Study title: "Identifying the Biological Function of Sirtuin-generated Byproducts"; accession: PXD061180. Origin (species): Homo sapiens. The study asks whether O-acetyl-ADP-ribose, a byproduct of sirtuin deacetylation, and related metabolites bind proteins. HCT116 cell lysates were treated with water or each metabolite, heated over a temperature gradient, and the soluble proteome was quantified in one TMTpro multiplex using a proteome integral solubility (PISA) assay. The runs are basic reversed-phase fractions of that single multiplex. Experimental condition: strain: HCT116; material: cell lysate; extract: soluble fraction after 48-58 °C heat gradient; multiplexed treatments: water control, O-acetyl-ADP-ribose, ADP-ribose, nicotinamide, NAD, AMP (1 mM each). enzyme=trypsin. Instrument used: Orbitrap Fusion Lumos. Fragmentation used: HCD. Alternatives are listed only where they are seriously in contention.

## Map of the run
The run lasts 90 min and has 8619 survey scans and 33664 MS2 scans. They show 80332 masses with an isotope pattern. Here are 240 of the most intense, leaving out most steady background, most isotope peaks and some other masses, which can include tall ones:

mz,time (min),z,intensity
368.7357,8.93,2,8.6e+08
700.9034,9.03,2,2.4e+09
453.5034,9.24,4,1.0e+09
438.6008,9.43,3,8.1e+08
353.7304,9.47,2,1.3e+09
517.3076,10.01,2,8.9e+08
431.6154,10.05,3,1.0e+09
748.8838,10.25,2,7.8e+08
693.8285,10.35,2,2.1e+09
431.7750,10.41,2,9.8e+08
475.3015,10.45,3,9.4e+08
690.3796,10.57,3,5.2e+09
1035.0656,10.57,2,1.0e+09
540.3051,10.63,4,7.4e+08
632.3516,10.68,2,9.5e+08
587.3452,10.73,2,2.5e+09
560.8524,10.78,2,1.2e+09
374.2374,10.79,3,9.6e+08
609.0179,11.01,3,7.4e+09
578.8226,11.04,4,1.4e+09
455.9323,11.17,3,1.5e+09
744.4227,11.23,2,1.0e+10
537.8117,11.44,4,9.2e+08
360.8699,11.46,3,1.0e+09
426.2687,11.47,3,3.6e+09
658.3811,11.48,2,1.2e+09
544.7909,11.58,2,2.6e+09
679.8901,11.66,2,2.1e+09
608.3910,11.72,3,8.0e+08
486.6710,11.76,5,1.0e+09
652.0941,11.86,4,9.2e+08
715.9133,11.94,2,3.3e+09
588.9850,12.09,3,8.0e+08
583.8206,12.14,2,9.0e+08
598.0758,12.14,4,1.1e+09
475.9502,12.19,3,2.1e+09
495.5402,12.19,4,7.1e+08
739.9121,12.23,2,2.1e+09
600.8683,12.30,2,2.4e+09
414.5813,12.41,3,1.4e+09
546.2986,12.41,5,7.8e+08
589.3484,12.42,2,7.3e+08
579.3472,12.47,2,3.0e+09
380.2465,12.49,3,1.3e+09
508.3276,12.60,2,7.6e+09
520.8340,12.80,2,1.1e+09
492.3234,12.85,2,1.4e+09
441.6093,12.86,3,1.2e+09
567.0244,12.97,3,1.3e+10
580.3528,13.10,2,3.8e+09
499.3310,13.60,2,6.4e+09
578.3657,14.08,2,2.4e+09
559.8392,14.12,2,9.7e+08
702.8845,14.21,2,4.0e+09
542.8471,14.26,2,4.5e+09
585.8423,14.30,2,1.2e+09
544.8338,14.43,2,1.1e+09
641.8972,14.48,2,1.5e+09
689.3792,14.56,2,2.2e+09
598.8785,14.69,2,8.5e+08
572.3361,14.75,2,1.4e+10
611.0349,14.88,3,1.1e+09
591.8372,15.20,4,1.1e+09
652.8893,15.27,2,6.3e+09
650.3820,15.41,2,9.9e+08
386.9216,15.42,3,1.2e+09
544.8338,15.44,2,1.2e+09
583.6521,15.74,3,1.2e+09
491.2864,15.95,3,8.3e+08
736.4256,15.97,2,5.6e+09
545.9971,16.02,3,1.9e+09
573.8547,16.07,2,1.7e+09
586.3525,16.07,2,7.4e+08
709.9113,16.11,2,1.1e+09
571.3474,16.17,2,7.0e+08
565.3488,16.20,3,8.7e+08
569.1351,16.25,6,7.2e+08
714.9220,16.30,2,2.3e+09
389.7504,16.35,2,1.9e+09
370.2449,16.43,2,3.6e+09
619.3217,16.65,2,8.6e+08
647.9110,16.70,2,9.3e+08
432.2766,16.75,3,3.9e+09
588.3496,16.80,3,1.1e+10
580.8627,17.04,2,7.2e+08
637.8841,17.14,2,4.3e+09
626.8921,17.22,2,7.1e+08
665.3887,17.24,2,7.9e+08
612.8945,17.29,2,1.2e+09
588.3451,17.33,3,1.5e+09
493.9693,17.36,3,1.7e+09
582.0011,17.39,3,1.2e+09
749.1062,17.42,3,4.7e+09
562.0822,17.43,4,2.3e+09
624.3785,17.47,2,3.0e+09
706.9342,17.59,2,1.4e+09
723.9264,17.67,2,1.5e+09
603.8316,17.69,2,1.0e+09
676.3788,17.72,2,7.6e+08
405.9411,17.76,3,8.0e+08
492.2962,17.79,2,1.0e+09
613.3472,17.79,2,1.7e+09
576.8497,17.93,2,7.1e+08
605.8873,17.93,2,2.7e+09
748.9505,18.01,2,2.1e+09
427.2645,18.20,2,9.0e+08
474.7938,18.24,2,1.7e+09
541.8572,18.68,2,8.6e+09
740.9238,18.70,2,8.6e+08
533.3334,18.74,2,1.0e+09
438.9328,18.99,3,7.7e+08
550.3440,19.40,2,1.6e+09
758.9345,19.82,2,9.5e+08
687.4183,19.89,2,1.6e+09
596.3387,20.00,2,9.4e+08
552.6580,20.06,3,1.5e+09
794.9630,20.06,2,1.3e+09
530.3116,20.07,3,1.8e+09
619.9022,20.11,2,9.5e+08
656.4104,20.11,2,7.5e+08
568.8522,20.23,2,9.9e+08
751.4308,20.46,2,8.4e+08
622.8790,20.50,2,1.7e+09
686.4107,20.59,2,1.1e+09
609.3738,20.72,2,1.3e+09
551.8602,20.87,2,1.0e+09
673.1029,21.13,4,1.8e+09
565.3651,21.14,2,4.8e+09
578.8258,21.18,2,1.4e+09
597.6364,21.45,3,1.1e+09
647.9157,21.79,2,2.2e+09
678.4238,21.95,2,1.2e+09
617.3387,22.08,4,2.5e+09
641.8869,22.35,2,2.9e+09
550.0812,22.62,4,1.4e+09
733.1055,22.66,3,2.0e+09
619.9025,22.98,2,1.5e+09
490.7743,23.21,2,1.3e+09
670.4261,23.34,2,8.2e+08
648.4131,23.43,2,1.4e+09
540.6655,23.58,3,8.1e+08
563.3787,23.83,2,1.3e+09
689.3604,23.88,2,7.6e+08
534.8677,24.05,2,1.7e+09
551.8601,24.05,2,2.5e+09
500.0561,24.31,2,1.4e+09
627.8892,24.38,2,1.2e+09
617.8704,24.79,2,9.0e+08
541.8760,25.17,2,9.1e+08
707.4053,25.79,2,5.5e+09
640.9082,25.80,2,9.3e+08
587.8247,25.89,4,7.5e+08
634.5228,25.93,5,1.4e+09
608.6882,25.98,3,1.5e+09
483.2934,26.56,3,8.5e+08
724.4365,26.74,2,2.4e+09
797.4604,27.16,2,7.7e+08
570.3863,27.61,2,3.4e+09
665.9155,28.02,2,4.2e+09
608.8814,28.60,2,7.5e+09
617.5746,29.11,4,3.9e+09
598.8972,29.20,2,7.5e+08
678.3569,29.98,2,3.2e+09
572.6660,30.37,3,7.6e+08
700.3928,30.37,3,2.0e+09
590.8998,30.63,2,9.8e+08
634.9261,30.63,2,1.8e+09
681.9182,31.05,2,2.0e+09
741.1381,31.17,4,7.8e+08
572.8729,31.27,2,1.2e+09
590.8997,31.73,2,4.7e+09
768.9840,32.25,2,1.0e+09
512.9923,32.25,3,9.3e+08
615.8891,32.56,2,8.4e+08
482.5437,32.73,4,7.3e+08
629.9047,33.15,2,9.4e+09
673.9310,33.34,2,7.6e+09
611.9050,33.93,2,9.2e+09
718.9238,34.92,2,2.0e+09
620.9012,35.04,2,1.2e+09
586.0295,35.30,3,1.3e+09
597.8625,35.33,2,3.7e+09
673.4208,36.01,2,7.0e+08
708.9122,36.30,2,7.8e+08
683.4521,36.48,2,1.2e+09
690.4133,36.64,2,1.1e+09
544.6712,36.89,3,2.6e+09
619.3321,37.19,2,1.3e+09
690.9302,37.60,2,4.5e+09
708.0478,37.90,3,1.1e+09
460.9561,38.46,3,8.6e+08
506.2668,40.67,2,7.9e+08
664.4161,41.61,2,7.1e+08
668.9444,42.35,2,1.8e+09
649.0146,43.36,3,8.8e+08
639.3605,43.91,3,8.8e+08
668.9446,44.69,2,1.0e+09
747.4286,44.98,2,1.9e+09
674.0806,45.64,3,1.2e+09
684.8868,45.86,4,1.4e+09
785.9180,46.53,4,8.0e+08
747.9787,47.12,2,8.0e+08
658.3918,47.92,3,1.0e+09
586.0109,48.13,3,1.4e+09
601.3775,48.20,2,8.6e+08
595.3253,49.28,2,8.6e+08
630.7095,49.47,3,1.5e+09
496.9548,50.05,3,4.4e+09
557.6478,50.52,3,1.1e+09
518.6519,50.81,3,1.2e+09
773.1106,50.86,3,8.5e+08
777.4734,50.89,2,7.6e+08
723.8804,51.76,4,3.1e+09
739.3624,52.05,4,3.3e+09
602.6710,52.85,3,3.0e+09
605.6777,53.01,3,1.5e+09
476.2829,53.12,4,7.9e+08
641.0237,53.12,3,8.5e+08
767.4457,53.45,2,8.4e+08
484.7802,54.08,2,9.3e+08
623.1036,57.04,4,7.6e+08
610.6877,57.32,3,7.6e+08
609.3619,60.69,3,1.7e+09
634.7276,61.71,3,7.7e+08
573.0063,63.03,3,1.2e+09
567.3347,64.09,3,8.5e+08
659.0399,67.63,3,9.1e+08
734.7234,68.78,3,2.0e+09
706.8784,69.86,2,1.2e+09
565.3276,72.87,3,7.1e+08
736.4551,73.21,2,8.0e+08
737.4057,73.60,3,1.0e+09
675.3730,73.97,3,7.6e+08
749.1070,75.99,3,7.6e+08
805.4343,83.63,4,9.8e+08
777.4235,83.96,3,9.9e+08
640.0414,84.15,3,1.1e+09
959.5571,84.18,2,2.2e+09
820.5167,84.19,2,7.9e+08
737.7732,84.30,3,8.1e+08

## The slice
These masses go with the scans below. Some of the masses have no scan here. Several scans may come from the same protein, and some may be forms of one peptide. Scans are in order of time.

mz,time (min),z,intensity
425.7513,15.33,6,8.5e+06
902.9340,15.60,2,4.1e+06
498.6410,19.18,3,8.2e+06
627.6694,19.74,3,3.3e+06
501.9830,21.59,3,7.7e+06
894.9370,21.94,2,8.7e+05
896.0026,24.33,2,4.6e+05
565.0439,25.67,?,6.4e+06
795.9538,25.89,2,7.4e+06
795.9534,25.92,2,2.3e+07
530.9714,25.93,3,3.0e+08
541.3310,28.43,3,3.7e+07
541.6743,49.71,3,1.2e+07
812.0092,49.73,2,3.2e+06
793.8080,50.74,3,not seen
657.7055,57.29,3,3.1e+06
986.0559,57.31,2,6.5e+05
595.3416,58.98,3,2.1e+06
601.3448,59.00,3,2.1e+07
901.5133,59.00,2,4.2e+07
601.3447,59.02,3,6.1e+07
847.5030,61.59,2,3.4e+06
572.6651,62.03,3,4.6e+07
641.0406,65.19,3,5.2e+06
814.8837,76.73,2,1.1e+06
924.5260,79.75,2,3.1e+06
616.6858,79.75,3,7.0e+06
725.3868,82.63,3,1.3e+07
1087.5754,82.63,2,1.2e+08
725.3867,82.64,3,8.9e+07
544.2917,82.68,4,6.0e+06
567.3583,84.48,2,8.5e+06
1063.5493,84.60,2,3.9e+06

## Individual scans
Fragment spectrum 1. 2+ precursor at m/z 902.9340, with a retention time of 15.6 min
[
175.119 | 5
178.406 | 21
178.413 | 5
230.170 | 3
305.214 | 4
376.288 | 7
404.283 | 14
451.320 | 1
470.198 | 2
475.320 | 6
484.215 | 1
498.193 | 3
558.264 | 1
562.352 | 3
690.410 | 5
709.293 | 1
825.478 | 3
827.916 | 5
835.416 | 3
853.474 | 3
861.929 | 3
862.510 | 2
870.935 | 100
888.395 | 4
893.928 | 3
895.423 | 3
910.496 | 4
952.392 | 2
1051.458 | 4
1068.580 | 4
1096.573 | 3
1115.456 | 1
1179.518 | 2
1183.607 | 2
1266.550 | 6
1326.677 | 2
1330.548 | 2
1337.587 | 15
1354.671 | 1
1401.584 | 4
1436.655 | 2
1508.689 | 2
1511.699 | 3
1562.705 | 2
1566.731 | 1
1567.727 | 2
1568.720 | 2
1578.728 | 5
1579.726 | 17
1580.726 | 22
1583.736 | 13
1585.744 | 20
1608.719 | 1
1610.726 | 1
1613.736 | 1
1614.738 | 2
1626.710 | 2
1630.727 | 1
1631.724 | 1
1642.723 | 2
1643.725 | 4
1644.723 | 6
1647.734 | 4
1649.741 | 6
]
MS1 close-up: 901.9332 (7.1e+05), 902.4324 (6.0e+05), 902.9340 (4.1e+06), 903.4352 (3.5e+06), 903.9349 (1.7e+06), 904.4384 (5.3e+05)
Ions assigned: 870.94 (precursor-CH4SO++), 1337.59 (y12-CH4SO), 404.28 (b1), 376.29 (a1), 475.32 (b2), 1266.55 (y11-CH4SO), 690.41 (b4), 175.12 (y1), 1401.58 (y12), 910.50 (b6), 888.40 (y8-CH4SO), 1051.46 (y9-CH4SO), 305.21 (cleaved tag), 1068.58 (a7), 853.47 (b5), 893.93 (precursor-H2O++), 825.48 (a5), 1096.57 (b7), 562.35 (b3), 1183.61 (b8), 1326.68 (a10), 1179.52 (y10-CH4SO), 952.39 (y8), 1330.55 (y11), 558.26 (y5-CH4SO), 1115.46 (y9), 1354.67 (b10), 709.29 (y6)
Candidate: [+304.2071]-VASQYGWSGNM[+15.9949]ER - firm
From: Endoplasmin (HSP90B1, P14625) (or a close relative)

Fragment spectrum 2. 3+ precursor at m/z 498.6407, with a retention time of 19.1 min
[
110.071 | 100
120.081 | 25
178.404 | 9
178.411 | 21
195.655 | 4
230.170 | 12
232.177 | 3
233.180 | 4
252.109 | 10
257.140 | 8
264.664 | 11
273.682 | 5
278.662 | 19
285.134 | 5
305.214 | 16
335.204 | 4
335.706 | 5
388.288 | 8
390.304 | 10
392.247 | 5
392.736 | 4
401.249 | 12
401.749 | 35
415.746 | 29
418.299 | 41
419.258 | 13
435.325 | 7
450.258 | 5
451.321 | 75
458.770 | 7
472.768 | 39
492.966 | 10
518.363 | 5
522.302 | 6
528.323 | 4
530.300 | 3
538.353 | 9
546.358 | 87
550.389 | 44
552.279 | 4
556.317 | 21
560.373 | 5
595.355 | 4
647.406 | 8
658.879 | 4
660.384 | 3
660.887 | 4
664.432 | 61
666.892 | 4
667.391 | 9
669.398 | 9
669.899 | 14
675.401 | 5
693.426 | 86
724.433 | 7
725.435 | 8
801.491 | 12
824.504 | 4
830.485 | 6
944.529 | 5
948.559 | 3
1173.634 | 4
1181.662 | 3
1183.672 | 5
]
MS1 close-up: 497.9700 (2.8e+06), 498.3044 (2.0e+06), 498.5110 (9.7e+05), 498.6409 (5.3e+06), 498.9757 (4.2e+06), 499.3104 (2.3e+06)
Ions assigned: 110.07 (Imm-H), 546.36 (b2), 693.43 (b3), 451.32 (y1), 664.43 (y3), 550.39 (y2), 418.30 (b1), 472.77 (b5++), 415.75 (b4++), 120.08 (Imm-F), 305.21 (cleaved tag), 401.25 (y4++), 801.49 (y4), 252.11 (int. HN), 492.97 (precursor-NH3+++), 390.30 (a1), 647.41 (y3-NH3), 257.14 (int. FH-CO), 830.49 (b4), 522.30 (b6++), 944.53 (b5), 285.13 (int. FH), 518.36 (a2), 392.74 (y4-NH3++), 948.56 (y5), 530.30 (y6-NH3++)
Candidate: [+304.2071]-LQFHNVK[+304.2071] - fair; [+304.2071]-IQFHNVK[+304.2071] - speculative
I/L variants: identical fragment masses.
From: Protein NipSnap homolog 2 (NIPSNAP2, O75323) (or a close relative)

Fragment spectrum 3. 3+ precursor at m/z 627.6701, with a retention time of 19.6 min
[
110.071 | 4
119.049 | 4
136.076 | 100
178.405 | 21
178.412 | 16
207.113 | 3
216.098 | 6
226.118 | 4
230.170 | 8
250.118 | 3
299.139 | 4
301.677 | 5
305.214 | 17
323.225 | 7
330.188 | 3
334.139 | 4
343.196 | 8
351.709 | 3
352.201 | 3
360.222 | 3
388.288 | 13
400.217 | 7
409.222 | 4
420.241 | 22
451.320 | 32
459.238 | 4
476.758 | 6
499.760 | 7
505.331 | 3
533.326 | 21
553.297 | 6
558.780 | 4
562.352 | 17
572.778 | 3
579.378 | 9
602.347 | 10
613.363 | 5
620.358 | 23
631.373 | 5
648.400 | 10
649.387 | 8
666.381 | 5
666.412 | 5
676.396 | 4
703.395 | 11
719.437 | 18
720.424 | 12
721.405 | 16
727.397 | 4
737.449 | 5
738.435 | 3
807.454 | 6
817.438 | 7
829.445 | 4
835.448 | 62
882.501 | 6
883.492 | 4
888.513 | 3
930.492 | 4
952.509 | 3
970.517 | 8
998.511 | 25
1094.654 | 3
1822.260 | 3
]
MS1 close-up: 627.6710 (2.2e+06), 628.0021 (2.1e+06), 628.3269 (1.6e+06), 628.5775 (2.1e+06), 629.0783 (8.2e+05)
Ions assigned: none
Candidate: no reliable match

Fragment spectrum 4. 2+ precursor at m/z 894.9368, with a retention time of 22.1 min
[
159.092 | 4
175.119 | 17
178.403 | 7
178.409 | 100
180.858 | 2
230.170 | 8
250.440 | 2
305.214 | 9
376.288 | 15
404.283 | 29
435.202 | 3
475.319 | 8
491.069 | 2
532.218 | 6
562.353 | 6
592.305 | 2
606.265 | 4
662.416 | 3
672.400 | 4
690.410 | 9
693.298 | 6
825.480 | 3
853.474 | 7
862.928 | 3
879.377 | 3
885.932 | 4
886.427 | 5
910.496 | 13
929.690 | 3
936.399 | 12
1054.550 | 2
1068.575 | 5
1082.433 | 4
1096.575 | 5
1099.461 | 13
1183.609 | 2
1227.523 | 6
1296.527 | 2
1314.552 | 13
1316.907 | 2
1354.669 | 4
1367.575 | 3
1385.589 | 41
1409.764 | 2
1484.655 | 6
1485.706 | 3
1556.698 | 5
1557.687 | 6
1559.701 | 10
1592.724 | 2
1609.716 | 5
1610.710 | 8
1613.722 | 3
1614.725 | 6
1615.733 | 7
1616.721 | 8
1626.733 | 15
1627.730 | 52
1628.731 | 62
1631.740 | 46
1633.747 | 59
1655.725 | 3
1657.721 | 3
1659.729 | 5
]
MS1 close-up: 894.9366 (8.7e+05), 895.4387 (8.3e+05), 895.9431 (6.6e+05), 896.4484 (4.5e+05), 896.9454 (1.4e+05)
Relative to scan 1, this peptide measures about 15.99 Da lighter. Recurring here: that scan's b3, b4, b5, b6, b7, b8, b10 and y1. Shifted by that mass: that scan's y6 to 693.30, y8 to 936.40, y9 to 1099.46, y11 to 1314.55, y12 to 1385.59.
Ions assigned: 1385.59 (y12), 404.28 (b1), 175.12 (y1), 376.29 (a1), 1099.46 (y9), 910.50 (b6), 1314.55 (y11), 936.40 (y8), 690.41 (b4), 305.21 (cleaved tag), 475.32 (b2), 853.47 (b5), 562.35 (b3), 693.30 (y6), 532.22 (y4-NH3), 1227.52 (y10), 1096.58 (b7), 886.43 (precursor-NH3++), 1068.58 (a7), 606.27 (y5), 159.09 (Imm-W), 672.40 (b4-H2O), 885.93 (precursor-H2O++), 1354.67 (b10), 1082.43 (y9-NH3), 1367.58 (y12-H2O), 435.20 (y3), 879.38 (y7), 825.48 (a5), 1485.71 (b11), 662.42 (a4), 1183.61 (b8)
Candidate: [+304.2071]-VASQYGWSGNMER - firm
From: Endoplasmin (HSP90B1, P14625) (or a close relative)

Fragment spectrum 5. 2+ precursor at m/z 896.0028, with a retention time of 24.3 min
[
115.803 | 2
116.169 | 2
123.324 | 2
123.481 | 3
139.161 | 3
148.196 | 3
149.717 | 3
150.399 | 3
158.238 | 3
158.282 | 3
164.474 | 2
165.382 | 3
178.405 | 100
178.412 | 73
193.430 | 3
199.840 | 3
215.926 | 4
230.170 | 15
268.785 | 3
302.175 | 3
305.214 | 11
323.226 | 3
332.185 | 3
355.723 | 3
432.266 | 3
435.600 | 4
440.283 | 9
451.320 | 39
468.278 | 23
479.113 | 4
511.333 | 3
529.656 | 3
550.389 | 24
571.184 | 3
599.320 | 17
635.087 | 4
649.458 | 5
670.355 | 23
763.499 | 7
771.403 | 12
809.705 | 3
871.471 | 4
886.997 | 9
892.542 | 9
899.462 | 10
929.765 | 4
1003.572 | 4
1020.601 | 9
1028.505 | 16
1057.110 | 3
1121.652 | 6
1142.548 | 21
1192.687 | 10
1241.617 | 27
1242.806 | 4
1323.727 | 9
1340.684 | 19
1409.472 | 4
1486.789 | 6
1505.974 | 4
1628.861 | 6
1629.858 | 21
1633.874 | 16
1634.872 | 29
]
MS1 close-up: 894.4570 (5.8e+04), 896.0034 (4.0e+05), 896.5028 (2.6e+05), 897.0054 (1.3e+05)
Ions assigned: 451.32 (y1), 1241.62 (b8), 550.39 (y2), 468.28 (b1), 670.36 (b3), 1142.55 (b7), 1340.68 (b9), 599.32 (b2), 1028.51 (b6), 771.40 (b4), 305.21 (cleaved tag), 1192.69 (y8), 899.46 (b5), 1020.60 (y6), 1323.73 (y9), 440.28 (a1), 892.54 (y5), 887.00 (precursor-H2O++), 763.50 (y4), 1121.65 (y7), 649.46 (y3), 871.47 (a5), 1003.57 (y6-NH3)
Candidate: [+304.2071]-YMATQENVVK[+304.2071] - firm
From: G1/S-specific cyclin-E1 (CCNE1, P24864)

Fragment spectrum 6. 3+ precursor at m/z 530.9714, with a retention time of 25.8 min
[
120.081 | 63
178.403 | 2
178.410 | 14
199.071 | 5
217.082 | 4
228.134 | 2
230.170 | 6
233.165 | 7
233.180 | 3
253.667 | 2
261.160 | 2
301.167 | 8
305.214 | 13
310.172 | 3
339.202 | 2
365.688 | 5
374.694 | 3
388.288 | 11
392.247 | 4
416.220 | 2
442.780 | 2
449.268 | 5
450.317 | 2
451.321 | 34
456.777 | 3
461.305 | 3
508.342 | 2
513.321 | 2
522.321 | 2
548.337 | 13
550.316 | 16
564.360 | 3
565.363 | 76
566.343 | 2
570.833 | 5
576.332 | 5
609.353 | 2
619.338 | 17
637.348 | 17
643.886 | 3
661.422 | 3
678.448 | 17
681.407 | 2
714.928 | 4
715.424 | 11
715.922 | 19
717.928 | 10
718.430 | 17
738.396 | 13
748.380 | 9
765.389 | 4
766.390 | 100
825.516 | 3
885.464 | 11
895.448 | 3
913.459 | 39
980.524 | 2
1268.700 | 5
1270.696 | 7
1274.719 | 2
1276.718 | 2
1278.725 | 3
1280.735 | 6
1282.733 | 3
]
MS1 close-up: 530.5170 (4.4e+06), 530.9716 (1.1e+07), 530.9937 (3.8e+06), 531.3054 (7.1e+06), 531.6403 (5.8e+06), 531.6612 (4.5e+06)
Ions assigned: 766.39 (b5), 565.36 (y2), 120.08 (Imm-F), 913.46 (b6), 451.32 (y1), 619.34 (b4-H2O), 678.45 (y3), 637.35 (b4), 550.32 (b3), 738.40 (a5), 548.34 (y2-NH3), 305.21 (cleaved tag), 885.46 (a6), 748.38 (b5-H2O), 233.17 (int. FL-CO), 199.07 (int. SE-H2O), 449.27 (b2), 392.25 (b1), 217.08 (int. SE), 661.42 (y3-NH3), 825.52 (y4), 895.45 (b6-H2O), 609.35 (a4), 522.32 (a3), 228.13 (int. LN), 261.16 (int. FL)
Candidate: [+304.2071]-SGTSEFLNK[+304.2071] - firm
From: Endoplasmin (HSP90B1, P14625)

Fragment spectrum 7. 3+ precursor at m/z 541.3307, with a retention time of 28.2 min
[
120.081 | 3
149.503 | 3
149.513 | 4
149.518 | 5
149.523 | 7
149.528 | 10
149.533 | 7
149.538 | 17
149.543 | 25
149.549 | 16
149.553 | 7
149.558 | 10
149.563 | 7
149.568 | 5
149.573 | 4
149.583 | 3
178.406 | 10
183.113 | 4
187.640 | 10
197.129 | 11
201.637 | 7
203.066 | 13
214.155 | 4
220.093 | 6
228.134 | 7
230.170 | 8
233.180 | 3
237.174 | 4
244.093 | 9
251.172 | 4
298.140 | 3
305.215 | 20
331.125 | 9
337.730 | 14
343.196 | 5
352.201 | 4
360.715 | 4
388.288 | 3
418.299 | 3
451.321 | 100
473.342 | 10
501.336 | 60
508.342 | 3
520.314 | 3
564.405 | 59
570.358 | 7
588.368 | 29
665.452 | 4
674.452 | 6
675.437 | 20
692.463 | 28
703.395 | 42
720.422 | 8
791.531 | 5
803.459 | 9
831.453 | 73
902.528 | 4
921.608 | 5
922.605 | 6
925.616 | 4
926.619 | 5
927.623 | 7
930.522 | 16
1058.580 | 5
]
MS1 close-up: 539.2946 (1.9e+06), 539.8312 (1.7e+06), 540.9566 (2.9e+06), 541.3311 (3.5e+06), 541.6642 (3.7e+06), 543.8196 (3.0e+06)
Ions assigned: 451.32 (y1), 831.45 (b5), 501.34 (b2), 564.41 (y2), 703.40 (b4), 588.37 (b3), 692.46 (y3), 305.22 (cleaved tag), 675.44 (y3-NH3), 930.52 (b6), 203.07 (int. SD), 473.34 (a2), 803.46 (a5), 244.09 (int. DQ), 331.13 (int. SDQ), 228.13 (int. QV), 570.36 (b3-H2O), 674.45 (y3-H2O), 1058.58 (b7), 791.53 (y4), 902.53 (a6)
Candidate: [+304.2071]-PVSDQVQIK[+304.2071] - firm
From: PAT complex subunit CCDC47 (CCDC47, Q96A33)

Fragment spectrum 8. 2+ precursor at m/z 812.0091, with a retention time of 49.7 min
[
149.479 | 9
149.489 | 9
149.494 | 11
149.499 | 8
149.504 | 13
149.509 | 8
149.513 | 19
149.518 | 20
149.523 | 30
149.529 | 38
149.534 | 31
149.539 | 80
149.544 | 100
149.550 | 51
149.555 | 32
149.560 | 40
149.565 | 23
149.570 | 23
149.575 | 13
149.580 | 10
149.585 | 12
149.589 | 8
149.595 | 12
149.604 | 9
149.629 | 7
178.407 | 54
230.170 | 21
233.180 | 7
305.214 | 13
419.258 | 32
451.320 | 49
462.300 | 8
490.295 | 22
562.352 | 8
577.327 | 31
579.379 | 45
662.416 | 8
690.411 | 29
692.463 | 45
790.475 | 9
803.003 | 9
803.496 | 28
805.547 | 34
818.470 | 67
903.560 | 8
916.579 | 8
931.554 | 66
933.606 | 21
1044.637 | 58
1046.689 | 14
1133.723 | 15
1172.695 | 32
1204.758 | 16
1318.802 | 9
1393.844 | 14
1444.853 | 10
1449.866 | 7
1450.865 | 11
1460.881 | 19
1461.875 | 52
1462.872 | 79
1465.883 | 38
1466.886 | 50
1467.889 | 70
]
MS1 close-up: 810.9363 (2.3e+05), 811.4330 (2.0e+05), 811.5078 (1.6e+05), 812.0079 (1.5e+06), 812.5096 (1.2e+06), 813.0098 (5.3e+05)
Ions assigned: 818.47 (b5), 931.55 (b6), 1044.64 (b7), 451.32 (y1), 692.46 (y3), 579.38 (y2), 805.55 (y4), 419.26 (b1), 1172.70 (b8), 577.33 (b3), 690.41 (b4), 803.50 (precursor-NH3++), 490.30 (b2), 933.61 (y5), 1204.76 (y8), 1133.72 (y7), 1046.69 (y6), 305.21 (cleaved tag), 803.00 (precursor-H2O++), 790.48 (a5), 662.42 (a4), 916.58 (y5-NH3), 462.30 (a2), 903.56 (a6), 562.35 (y2-NH3)
Candidate: [+304.2071]-NASLQLLQK[+304.2071] - firm
From: Pleckstrin homology-like domain family B member 1 (PHLDB1, Q86UU1)

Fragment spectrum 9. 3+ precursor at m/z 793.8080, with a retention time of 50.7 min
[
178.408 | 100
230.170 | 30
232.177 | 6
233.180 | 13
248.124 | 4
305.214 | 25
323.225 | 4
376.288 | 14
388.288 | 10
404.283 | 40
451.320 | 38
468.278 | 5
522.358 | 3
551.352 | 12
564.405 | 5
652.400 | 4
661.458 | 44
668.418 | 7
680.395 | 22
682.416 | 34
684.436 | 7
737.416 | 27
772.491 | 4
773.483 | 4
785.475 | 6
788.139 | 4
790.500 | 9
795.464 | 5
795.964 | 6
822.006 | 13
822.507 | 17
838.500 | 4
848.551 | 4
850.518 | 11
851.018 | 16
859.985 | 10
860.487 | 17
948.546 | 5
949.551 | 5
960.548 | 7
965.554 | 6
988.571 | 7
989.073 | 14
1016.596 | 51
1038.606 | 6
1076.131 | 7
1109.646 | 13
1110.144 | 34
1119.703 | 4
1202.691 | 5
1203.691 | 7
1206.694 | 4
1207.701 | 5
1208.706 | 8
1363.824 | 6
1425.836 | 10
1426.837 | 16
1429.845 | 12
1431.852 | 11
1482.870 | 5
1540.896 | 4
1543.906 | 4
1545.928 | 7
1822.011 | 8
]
Ions assigned: 1016.60 (y6), 661.46 (y3), 404.28 (b1), 451.32 (y1), 682.42 (b7++), 737.42 (b4), 305.21 (cleaved tag), 680.40 (b3), 860.49 (b10++ iso1), 822.51 (y9++ iso1), 851.02 (y10++ iso1), 376.29 (a1), 989.07 (y12++ iso1), 822.01 (y9++), 551.35 (b2), 850.52 (y10++), 859.99 (b10++), 790.50 (y4), 988.57 (y12++), 684.44 (int. GPPK[+304.2071]), 1363.82 (b7), 795.96 (b9++ iso1), 564.41 (y2), 795.46 (b9++), 788.14 (precursor-NH3+++), 652.40 (a3), 773.48 (y8++), 772.49 (y4-H2O)
Candidate: [+304.2071]-VFEGPPK[+304.2071]PEEPLK[+304.2071] - firm
From: Neutral cholesterol ester hydrolase 1 (NCEH1, Q6PIU2)

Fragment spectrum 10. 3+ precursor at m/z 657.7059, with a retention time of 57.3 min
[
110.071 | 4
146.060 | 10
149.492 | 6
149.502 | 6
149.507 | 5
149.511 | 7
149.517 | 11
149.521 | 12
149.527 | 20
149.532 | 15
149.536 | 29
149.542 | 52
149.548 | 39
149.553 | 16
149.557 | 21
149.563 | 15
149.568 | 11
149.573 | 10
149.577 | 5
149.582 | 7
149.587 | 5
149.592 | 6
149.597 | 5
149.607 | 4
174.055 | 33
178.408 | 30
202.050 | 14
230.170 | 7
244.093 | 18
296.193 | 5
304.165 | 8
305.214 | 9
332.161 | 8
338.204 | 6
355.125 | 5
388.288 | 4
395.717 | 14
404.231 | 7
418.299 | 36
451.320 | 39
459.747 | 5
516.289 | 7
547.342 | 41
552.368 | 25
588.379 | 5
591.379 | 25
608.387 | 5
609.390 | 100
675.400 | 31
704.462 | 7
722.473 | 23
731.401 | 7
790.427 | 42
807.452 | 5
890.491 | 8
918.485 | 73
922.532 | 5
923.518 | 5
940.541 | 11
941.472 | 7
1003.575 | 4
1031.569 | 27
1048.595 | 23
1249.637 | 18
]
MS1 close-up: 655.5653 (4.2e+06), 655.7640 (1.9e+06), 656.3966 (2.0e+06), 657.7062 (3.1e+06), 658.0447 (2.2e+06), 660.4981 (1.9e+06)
Ions assigned: 609.39 (y3), 918.49 (b5), 790.43 (b4), 547.34 (b2), 451.32 (y1), 418.30 (b1), 675.40 (b3), 1031.57 (b6), 591.38 (y3-H2O), 552.37 (y2), 722.47 (y4), 244.09 (int. QD), 1249.64 (b7), 940.54 (y5), 305.21 (cleaved tag), 304.17 (int. LW[+31.9898]-CO), 890.49 (a5), 332.16 (int. LW[+31.9898]), 704.46 (y4-H2O), 922.53 (y5-H2O), 296.19 (y3-H2O++), 923.52 (y5-NH3), 1003.58 (a6)
Candidate: [+304.2071]-LEQDQLW[+31.9898]IGTK[+304.2071] - good
From: Ubiquitin domain-containing protein UBFD1 (UBFD1, O14562)

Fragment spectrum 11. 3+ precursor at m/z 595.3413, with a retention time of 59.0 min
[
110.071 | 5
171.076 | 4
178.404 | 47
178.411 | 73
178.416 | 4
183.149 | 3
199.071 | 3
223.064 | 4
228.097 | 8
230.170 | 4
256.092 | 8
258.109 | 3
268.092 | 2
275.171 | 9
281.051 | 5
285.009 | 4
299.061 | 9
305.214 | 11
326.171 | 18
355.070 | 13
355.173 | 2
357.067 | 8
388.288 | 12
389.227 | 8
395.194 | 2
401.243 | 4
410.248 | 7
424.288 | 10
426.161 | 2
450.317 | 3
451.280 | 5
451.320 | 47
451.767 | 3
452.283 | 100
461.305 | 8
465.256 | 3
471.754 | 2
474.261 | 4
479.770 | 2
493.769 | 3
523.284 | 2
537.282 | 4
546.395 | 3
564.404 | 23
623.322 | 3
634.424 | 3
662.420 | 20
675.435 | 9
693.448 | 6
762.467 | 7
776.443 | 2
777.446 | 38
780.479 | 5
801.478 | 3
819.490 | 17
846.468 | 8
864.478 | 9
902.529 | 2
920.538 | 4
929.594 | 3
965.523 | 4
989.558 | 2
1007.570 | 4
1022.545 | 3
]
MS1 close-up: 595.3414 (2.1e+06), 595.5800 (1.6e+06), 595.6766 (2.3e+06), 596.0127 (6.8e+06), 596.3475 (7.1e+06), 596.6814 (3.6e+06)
Ions assigned: 452.28 (b1), 451.32 (y1), 777.45 (b4), 564.40 (y2), 662.42 (b3), 326.17 (int. PLD), 819.49 (y5), 305.21 (cleaved tag), 424.29 (a1), 864.48 (b5), 675.44 (y3-H2O), 228.10 (int. TGS[-18.0106]), 256.09 (int. GS[-18.0106]E), 846.47 (b5-H2O), 762.47 (y4), 410.25 (y5++), 693.45 (y3), 965.52 (b6), 401.24 (y5-H2O++), 920.54 (y6), 171.08 (int. S[-18.0106]E-CO), 1007.57 (y7), 199.07 (int. S[-18.0106]E), 546.40 (y2-H2O), 801.48 (y5-H2O), 451.77 (y6-H2O++), 634.42 (a3), 1022.55 (b7), 989.56 (y7-H2O), 902.53 (y6-H2O)
Candidate: [+304.2071]-FPLDSTGS[-18.0106]ELK[+304.2071] - fair; [+304.2071]-FPLDSTGSE[-18.0106]LK[+304.2071] - speculative
Positional isomers that this scan does not fully resolve.
From: Ubiquitin domain-containing protein UBFD1 (UBFD1, O14562)

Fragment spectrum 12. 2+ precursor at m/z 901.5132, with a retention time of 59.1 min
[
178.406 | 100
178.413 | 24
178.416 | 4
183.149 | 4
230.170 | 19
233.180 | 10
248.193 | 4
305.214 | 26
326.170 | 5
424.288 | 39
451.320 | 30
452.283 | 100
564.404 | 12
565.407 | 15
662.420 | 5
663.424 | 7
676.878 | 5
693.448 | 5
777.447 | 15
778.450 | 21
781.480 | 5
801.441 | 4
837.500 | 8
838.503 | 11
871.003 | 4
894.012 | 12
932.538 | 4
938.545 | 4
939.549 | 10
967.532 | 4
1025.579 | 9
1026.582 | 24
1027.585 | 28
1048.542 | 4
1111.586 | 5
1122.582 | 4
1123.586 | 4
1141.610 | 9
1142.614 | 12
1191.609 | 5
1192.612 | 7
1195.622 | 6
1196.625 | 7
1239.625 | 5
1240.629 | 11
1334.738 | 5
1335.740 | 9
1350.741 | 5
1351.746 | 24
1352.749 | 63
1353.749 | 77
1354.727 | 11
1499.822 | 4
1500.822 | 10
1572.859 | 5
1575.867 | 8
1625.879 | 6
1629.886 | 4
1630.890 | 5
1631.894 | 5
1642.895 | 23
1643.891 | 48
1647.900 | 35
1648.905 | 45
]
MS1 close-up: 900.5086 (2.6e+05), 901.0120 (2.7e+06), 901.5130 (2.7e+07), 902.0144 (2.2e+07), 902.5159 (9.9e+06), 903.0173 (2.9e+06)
Ions assigned: 452.28 (b1), 424.29 (a1), 451.32 (y1), 305.21 (cleaved tag), 777.45 (b4), 564.40 (y2), 1025.58 (y7), 837.50 (y5), 693.45 (y3), 326.17 (int. PLD), 662.42 (b3), 1350.74 (y10), 1123.59 (y8-NH3), 938.55 (y6)
Candidate: [+304.2071]-FPLDSTGSELK[+304.2071] - firm
From: Ubiquitin domain-containing protein UBFD1 (UBFD1, O14562)

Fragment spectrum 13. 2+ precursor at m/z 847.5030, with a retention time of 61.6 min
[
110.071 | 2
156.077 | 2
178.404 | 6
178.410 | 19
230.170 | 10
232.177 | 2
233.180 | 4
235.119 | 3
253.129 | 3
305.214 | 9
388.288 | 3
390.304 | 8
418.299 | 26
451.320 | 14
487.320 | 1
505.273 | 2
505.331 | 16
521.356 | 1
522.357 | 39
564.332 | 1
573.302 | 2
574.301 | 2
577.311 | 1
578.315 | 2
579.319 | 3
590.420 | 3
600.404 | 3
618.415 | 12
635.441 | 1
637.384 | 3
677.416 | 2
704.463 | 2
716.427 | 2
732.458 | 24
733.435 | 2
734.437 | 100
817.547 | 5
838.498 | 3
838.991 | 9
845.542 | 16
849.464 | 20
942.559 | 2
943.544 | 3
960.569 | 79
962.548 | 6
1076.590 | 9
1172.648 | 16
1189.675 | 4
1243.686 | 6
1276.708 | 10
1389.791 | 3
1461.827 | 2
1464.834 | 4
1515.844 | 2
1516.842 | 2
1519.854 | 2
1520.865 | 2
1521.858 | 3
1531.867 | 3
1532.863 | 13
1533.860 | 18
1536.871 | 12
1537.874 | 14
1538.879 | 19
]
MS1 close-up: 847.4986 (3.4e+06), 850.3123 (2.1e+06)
Ions assigned: 734.44 (y4), 960.57 (b6), 522.36 (y2), 418.30 (b1), 732.46 (b4), 849.46 (y5), 1172.65 (b8), 505.33 (b2), 845.54 (b5), 451.32 (y1), 618.42 (b3), 1276.71 (y9), 305.21 (cleaved tag), 838.99 (precursor-NH3++), 1076.59 (y7), 390.30 (a1), 962.55 (y6), 1243.69 (b9), 817.55 (a5), 1189.68 (y8), 838.50 (precursor-H2O++), 600.40 (b3-H2O), 943.54 (b6-NH3), 590.42 (a3), 637.38 (y3), 704.46 (a4), 716.43 (y4-H2O), 942.56 (b6-H2O), 487.32 (b2-H2O)
Candidate: [+304.2071]-LSLNIDPDAK[+304.2071] - firm
From: Endoplasmin (HSP90B1, P14625)

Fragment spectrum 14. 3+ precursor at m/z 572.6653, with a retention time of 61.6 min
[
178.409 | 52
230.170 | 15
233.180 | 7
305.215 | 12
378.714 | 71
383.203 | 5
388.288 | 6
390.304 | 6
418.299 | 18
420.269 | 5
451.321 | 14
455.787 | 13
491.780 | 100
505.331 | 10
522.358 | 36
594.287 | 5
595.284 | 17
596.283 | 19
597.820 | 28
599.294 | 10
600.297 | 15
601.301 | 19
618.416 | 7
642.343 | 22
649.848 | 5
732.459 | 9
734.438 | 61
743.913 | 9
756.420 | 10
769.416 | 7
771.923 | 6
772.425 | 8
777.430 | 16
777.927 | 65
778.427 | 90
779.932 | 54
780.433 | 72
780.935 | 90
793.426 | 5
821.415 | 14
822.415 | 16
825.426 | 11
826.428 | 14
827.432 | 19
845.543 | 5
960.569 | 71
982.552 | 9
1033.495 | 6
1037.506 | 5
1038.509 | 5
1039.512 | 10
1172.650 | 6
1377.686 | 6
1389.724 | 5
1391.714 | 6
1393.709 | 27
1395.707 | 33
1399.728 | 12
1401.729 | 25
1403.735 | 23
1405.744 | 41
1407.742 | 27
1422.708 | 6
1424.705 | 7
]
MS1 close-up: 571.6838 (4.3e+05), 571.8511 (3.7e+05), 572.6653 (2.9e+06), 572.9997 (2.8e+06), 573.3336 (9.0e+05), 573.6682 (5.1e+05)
Ions assigned: 734.44 (y4), 522.36 (y2), 597.82 (y8-NH3++), 418.30 (b1), 451.32 (y1), 305.22 (cleaved tag), 505.33 (b2), 732.46 (b4), 982.55 (b6), 618.42 (b3), 390.30 (a1), 845.54 (b5), 649.85 (y9++)
Candidate: [+304.2071]-LSLNIDPDAK[+304.2071] with a sodium ion in place of a proton (+21.982 Da); the site is not settled - tentative
From: Endoplasmin (HSP90B1, P14625), if the peptide is right

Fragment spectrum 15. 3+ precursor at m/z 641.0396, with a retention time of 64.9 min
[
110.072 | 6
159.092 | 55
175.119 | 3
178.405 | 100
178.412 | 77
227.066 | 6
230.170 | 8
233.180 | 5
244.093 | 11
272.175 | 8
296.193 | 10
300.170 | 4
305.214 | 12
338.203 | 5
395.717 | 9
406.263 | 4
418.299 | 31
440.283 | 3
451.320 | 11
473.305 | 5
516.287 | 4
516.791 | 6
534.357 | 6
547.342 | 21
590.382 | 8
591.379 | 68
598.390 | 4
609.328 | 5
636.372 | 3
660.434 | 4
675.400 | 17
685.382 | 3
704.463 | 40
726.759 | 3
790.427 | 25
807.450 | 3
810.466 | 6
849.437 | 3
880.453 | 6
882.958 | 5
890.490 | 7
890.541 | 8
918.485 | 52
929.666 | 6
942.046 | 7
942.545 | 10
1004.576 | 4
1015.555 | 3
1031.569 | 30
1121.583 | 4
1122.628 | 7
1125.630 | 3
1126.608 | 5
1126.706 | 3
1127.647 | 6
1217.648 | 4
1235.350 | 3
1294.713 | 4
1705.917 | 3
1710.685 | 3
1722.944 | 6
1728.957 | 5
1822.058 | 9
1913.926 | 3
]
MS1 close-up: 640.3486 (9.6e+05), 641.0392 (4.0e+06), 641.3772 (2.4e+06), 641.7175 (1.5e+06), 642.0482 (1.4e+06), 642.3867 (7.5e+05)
Relative to scan 10, this peptide measures about 50.00 Da lighter. Shared peaks include scan 10's b1, b2, b3, b4, b5, b6 and y1. Shifted by that mass: that scan's y5 to 890.54.
Ions assigned: 591.38 (y3), 159.09 (Imm-W), 918.49 (b5), 704.46 (y4), 418.30 (b1), 1031.57 (b6), 790.43 (b4), 547.34 (b2), 675.40 (b3), 305.21 (cleaved tag), 451.32 (y1), 244.09 (int. QD), 296.19 (y3++), 272.18 (int. LW-CO), 890.54 (y5), 890.49 (a5), 534.36 (y2), 1217.65 (b7), 300.17 (int. LW)
Candidate: [+304.2071]-LEQDQLWIGT[-18.0106]K[+304.2071] - good
From: Ubiquitin domain-containing protein UBFD1 (UBFD1, O14562)

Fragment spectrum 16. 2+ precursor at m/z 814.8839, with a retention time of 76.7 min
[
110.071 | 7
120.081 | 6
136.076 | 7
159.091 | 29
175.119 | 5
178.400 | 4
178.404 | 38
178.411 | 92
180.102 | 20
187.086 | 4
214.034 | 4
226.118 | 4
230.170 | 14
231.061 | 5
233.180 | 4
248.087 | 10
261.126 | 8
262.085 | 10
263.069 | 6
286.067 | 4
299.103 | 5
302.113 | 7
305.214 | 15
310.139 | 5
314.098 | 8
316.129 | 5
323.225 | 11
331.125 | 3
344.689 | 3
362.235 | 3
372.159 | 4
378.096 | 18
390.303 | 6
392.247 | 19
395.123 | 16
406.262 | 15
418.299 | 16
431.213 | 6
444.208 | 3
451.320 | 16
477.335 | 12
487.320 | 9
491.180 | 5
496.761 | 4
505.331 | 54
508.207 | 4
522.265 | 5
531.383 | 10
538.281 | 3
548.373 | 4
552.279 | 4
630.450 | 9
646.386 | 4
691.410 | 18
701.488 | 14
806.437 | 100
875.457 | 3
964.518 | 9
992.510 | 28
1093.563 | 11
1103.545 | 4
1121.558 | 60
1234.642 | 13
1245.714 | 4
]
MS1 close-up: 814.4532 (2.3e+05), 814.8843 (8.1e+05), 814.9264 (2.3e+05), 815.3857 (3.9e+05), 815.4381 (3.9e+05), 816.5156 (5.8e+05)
Ions assigned: 806.44 (b4), 1121.56 (b6), 505.33 (b2), 159.09 (Imm-W), 992.51 (b5), 378.10 (y3-NH3), 691.41 (b3), 395.12 (y3), 305.21 (cleaved tag), 406.26 (b1), 1234.64 (b7), 477.34 (a2), 1093.56 (a6), 262.09 (int. M[+15.9949]N), 248.09 (y2), 487.32 (b2-H2O), 964.52 (a5), 261.13 (int. LM[+15.9949]), 302.11 (int. WD), 316.13 (int. WE), 231.06 (y2-NH3), 491.18 (y4-NH3), 1103.55 (b6-H2O), 508.21 (y4), 331.13 (y3-CH4SO), 444.21 (y4-CH4SO)
Candidate: [+304.2071]-TVWDWELM[+15.9949]ND - firm
From: Endoplasmin (HSP90B1, P14625)

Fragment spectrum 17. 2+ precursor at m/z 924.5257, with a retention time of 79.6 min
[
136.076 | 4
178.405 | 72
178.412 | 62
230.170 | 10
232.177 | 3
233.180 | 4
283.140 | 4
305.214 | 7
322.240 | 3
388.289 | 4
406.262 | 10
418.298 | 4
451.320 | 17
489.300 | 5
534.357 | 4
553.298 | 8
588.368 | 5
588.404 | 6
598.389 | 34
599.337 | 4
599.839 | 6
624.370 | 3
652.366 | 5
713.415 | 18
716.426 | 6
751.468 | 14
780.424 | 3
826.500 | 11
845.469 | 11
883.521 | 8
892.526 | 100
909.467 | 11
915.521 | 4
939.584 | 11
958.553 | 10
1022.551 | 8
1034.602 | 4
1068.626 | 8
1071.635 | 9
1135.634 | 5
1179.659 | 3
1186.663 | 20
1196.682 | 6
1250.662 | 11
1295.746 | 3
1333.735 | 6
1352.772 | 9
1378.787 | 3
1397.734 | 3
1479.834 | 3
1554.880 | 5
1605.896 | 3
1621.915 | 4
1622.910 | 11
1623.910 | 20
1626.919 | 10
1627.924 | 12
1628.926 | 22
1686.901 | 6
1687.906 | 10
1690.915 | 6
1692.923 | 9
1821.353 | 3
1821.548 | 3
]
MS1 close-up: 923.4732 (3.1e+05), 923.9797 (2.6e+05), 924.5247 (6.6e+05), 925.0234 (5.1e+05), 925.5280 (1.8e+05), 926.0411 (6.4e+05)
Ions assigned: 892.53 (precursor-CH4SO++), 598.39 (y2), 1186.66 (b8-CH4SO), 713.42 (y3), 451.32 (y1), 826.50 (y4), 909.47 (b5), 1250.66 (b8), 845.47 (b5-CH4SO), 939.58 (y5), 958.55 (b6-CH4SO), 406.26 (b1), 1071.64 (b7-CH4SO), 1068.63 (y6), 553.30 (b2), 1022.55 (b6), 305.21 (cleaved tag), 1196.68 (y7), 1333.74 (b9-CH4SO), 716.43 (b4-CH4SO), 489.30 (b2-CH4SO), 652.37 (b3), 588.37 (b3-CH4SO), 1135.63 (b7), 915.52 (precursor-H2O++), 1295.75 (y8), 1378.79 (y9-CH4SO), 1397.73 (b9), 780.42 (b4), 1179.66 (y7-NH3), 624.37 (a3)
Candidate: [+304.2071]-TM[+15.9949]VQELLDFK[+304.2071] - firm
From: Cullin-4B (CUL4B, Q13620)

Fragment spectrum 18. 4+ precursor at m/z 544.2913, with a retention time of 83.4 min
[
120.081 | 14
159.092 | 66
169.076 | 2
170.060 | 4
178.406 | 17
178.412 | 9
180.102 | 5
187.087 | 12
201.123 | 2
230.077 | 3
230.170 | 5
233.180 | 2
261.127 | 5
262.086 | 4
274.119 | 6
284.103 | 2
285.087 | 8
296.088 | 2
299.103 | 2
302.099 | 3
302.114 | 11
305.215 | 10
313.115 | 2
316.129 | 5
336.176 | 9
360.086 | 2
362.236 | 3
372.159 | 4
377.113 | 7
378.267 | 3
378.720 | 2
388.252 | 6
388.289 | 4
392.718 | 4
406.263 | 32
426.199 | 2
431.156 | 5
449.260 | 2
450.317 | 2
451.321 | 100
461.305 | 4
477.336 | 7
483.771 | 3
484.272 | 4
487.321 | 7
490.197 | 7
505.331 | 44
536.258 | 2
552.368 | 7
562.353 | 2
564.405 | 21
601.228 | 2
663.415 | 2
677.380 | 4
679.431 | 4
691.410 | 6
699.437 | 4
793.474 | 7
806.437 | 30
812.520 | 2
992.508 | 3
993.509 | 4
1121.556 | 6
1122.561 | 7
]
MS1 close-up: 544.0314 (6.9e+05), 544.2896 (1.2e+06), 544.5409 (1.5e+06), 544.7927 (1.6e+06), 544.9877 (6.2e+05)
Relative to scan 16, the neutral mass is about 545.38 Da heavier. Shared peaks include that scan's b1, b2, b3, b4, b5 and b6. Shifted by that mass: that scan's y2 to 793.47 (y4 here).
Ions assigned: 451.32 (y1), 159.09 (Imm-W), 505.33 (b2), 406.26 (b1), 806.44 (b4), 564.41 (y2), 302.11 (int. WD), 305.22 (cleaved tag), 1122.56 (b6 iso1), 477.34 (a2), 487.32 (b2-H2O), 490.20 (int. LM[+15.9949]ND), 793.47 (y4), 377.11 (int. M[+15.9949]ND), 691.41 (b3), 1121.56 (b6), 274.12 (int. WD-CO), 316.13 (int. WE), 261.13 (int. LM[+15.9949]), 431.16 (int. DWE), 262.09 (int. M[+15.9949]N), 679.43 (y3), 992.51 (b5), 230.08 (int. ND), 378.27 (a1), 663.42 (a3)
Candidate: [+304.2071]-TVWDWELM[+15.9949]NDIK[+304.2071] - firm
From: Endoplasmin (HSP90B1, P14625)

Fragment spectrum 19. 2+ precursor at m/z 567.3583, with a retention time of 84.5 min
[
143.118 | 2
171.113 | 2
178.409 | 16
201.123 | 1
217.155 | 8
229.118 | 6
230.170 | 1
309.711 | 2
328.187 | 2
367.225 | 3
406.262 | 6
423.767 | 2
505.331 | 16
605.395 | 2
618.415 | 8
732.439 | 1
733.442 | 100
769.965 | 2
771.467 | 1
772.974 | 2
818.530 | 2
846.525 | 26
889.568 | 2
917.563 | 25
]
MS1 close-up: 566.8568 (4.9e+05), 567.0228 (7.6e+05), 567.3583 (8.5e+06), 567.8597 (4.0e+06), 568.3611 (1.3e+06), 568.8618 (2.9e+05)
Ions assigned: 733.44 (b4), 846.53 (b5), 917.56 (b6), 505.33 (b2), 217.16 (y2), 618.42 (b3), 406.26 (b1), 229.12 (int. LD), 143.12 (int. AV-CO), 818.53 (a5), 889.57 (a6), 328.19 (int. VLD), 171.11 (int. AV), 201.12 (int. LD-CO)
Candidate: [+304.2071]-TVLDLAVV - firm
From: Endoplasmin (HSP90B1, P14625) (or a close relative)

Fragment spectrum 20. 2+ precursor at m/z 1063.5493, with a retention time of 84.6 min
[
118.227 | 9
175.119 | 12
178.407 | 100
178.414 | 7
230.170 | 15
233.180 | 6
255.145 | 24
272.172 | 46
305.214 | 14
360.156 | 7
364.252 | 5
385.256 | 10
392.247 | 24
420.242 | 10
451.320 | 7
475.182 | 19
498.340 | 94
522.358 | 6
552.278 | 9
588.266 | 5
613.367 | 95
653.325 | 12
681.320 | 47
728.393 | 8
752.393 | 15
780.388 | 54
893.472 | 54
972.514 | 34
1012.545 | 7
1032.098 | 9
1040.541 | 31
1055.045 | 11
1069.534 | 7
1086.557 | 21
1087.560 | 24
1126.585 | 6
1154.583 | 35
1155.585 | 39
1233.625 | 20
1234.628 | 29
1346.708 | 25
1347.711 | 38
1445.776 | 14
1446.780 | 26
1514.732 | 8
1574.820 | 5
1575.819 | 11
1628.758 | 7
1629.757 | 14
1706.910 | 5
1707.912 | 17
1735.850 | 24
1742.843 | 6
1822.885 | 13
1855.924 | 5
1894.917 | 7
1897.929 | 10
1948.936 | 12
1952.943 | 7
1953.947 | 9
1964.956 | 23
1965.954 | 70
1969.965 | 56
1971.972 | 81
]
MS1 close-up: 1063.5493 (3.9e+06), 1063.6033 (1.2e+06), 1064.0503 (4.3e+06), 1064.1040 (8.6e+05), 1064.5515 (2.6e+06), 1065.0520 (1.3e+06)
Ions assigned: 613.37 (y5), 498.34 (y4), 780.39 (b4), 893.47 (b5), 681.32 (b3), 272.17 (y2), 1155.59 (b7 iso1), 1347.71 (y11 iso1), 1154.58 (b7), 972.51 (y8), 1040.54 (b6), 1234.63 (y10 iso1), 1346.71 (y11), 255.15 (y2-NH3), 392.25 (b1), 1087.56 (y9 iso1), 1086.56 (y9), 1233.63 (y10), 475.18 (int. PFDD), 752.39 (a4), 1445.78 (y12), 305.21 (cleaved tag), 175.12 (y1), 653.33 (a3), 1055.05 (precursor-NH3++), 385.26 (y3), 552.28 (b2), 728.39 (y6), 1069.53 (y9-NH3), 1012.55 (a6), 1628.76 (b11), 360.16 (int. PFD), 1126.59 (a7), 1574.82 (y13), 364.25 (a1), 588.27 (int. PFDDI)
Candidate: [+304.2071]-SC[+57.0215]EVLFNPFDDIIPR - firm
From: Spliceosome-associated protein CWC27 homolog (CWC27, Q6UX04)

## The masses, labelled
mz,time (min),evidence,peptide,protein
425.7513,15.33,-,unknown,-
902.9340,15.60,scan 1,[+304.2071]-VASQYGWSGNM[+15.9949]ER,HSP90B1 (or a close relative)
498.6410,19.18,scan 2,[+304.2071]-LQFHNVK[+304.2071] (I or L uncertain),NIPSNAP2 (or a close relative)
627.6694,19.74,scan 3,unknown,-
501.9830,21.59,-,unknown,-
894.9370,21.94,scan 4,[+304.2071]-VASQYGWSGNMER,HSP90B1 (or a close relative)
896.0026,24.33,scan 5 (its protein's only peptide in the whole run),[+304.2071]-YMATQENVVK[+304.2071],CCNE1 (rests on one peptide)
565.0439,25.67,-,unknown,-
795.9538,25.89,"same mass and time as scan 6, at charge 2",[+304.2071]-SGTSEFLNK[+304.2071],HSP90B1
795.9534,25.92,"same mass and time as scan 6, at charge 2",[+304.2071]-SGTSEFLNK[+304.2071],HSP90B1
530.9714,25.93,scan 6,[+304.2071]-SGTSEFLNK[+304.2071],HSP90B1
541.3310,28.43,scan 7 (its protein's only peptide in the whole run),[+304.2071]-PVSDQVQIK[+304.2071],CCDC47 (rests on one peptide)
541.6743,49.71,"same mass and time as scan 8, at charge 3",[+304.2071]-NASLQLLQK[+304.2071],PHLDB1
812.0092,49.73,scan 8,[+304.2071]-NASLQLLQK[+304.2071],PHLDB1
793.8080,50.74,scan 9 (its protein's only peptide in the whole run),[+304.2071]-VFEGPPK[+304.2071]PEEPLK[+304.2071],NCEH1 (rests on one peptide)
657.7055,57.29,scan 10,[+304.2071]-LEQDQLW[+31.9898]IGTK[+304.2071],UBFD1
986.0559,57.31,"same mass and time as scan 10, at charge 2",[+304.2071]-LEQDQLW[+31.9898]IGTK[+304.2071],UBFD1
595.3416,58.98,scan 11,[+304.2071]-FPLDSTGS[-18.0106]ELK[+304.2071] (site uncertain),UBFD1
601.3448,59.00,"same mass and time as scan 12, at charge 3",[+304.2071]-FPLDSTGSELK[+304.2071],UBFD1
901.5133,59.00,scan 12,[+304.2071]-FPLDSTGSELK[+304.2071],UBFD1
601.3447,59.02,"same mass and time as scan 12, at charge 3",[+304.2071]-FPLDSTGSELK[+304.2071],UBFD1
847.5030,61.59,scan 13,[+304.2071]-LSLNIDPDAK[+304.2071],HSP90B1
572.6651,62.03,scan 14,"[+304.2071]-LSLNIDPDAK[+304.2071] and a sodium ion in place of a proton (+21.982 Da), position not fixed by the fragments (only a guess)","HSP90B1, if the peptide is right"
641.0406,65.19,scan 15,[+304.2071]-LEQDQLWIGT[-18.0106]K[+304.2071],UBFD1
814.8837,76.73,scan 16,[+304.2071]-TVWDWELM[+15.9949]ND,HSP90B1
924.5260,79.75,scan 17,[+304.2071]-TM[+15.9949]VQELLDFK[+304.2071],CUL4B
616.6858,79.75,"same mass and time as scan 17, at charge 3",[+304.2071]-TM[+15.9949]VQELLDFK[+304.2071],CUL4B
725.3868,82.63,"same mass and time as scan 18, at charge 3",[+304.2071]-TVWDWELM[+15.9949]NDIK[+304.2071],HSP90B1
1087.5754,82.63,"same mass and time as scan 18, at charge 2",[+304.2071]-TVWDWELM[+15.9949]NDIK[+304.2071],HSP90B1
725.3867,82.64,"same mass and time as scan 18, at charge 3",[+304.2071]-TVWDWELM[+15.9949]NDIK[+304.2071],HSP90B1
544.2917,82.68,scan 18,[+304.2071]-TVWDWELM[+15.9949]NDIK[+304.2071],HSP90B1
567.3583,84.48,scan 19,[+304.2071]-TVLDLAVV,HSP90B1 (or a close relative)
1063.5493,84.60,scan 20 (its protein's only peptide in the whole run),[+304.2071]-SC[+57.0215]EVLFNPFDDIIPR,CWC27 (rests on one peptide)

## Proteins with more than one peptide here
- Scans 1, 4, 6, 13, 16, 18 and 19: 6 peptides of Endoplasmin (HSP90B1, P14625). These scans cover residues 169-177, 329-340, 648-660, 709-716 and 745-754 of its 803 residues. 2 of the peptides could also come from a close relative. Scan 14 may belong here too.
- Scans 10, 11, 12 and 15: 2 peptides of Ubiquitin domain-containing protein UBFD1 (UBFD1, O14562). These scans cover residues 101-111 and 235-245 of its 309 residues.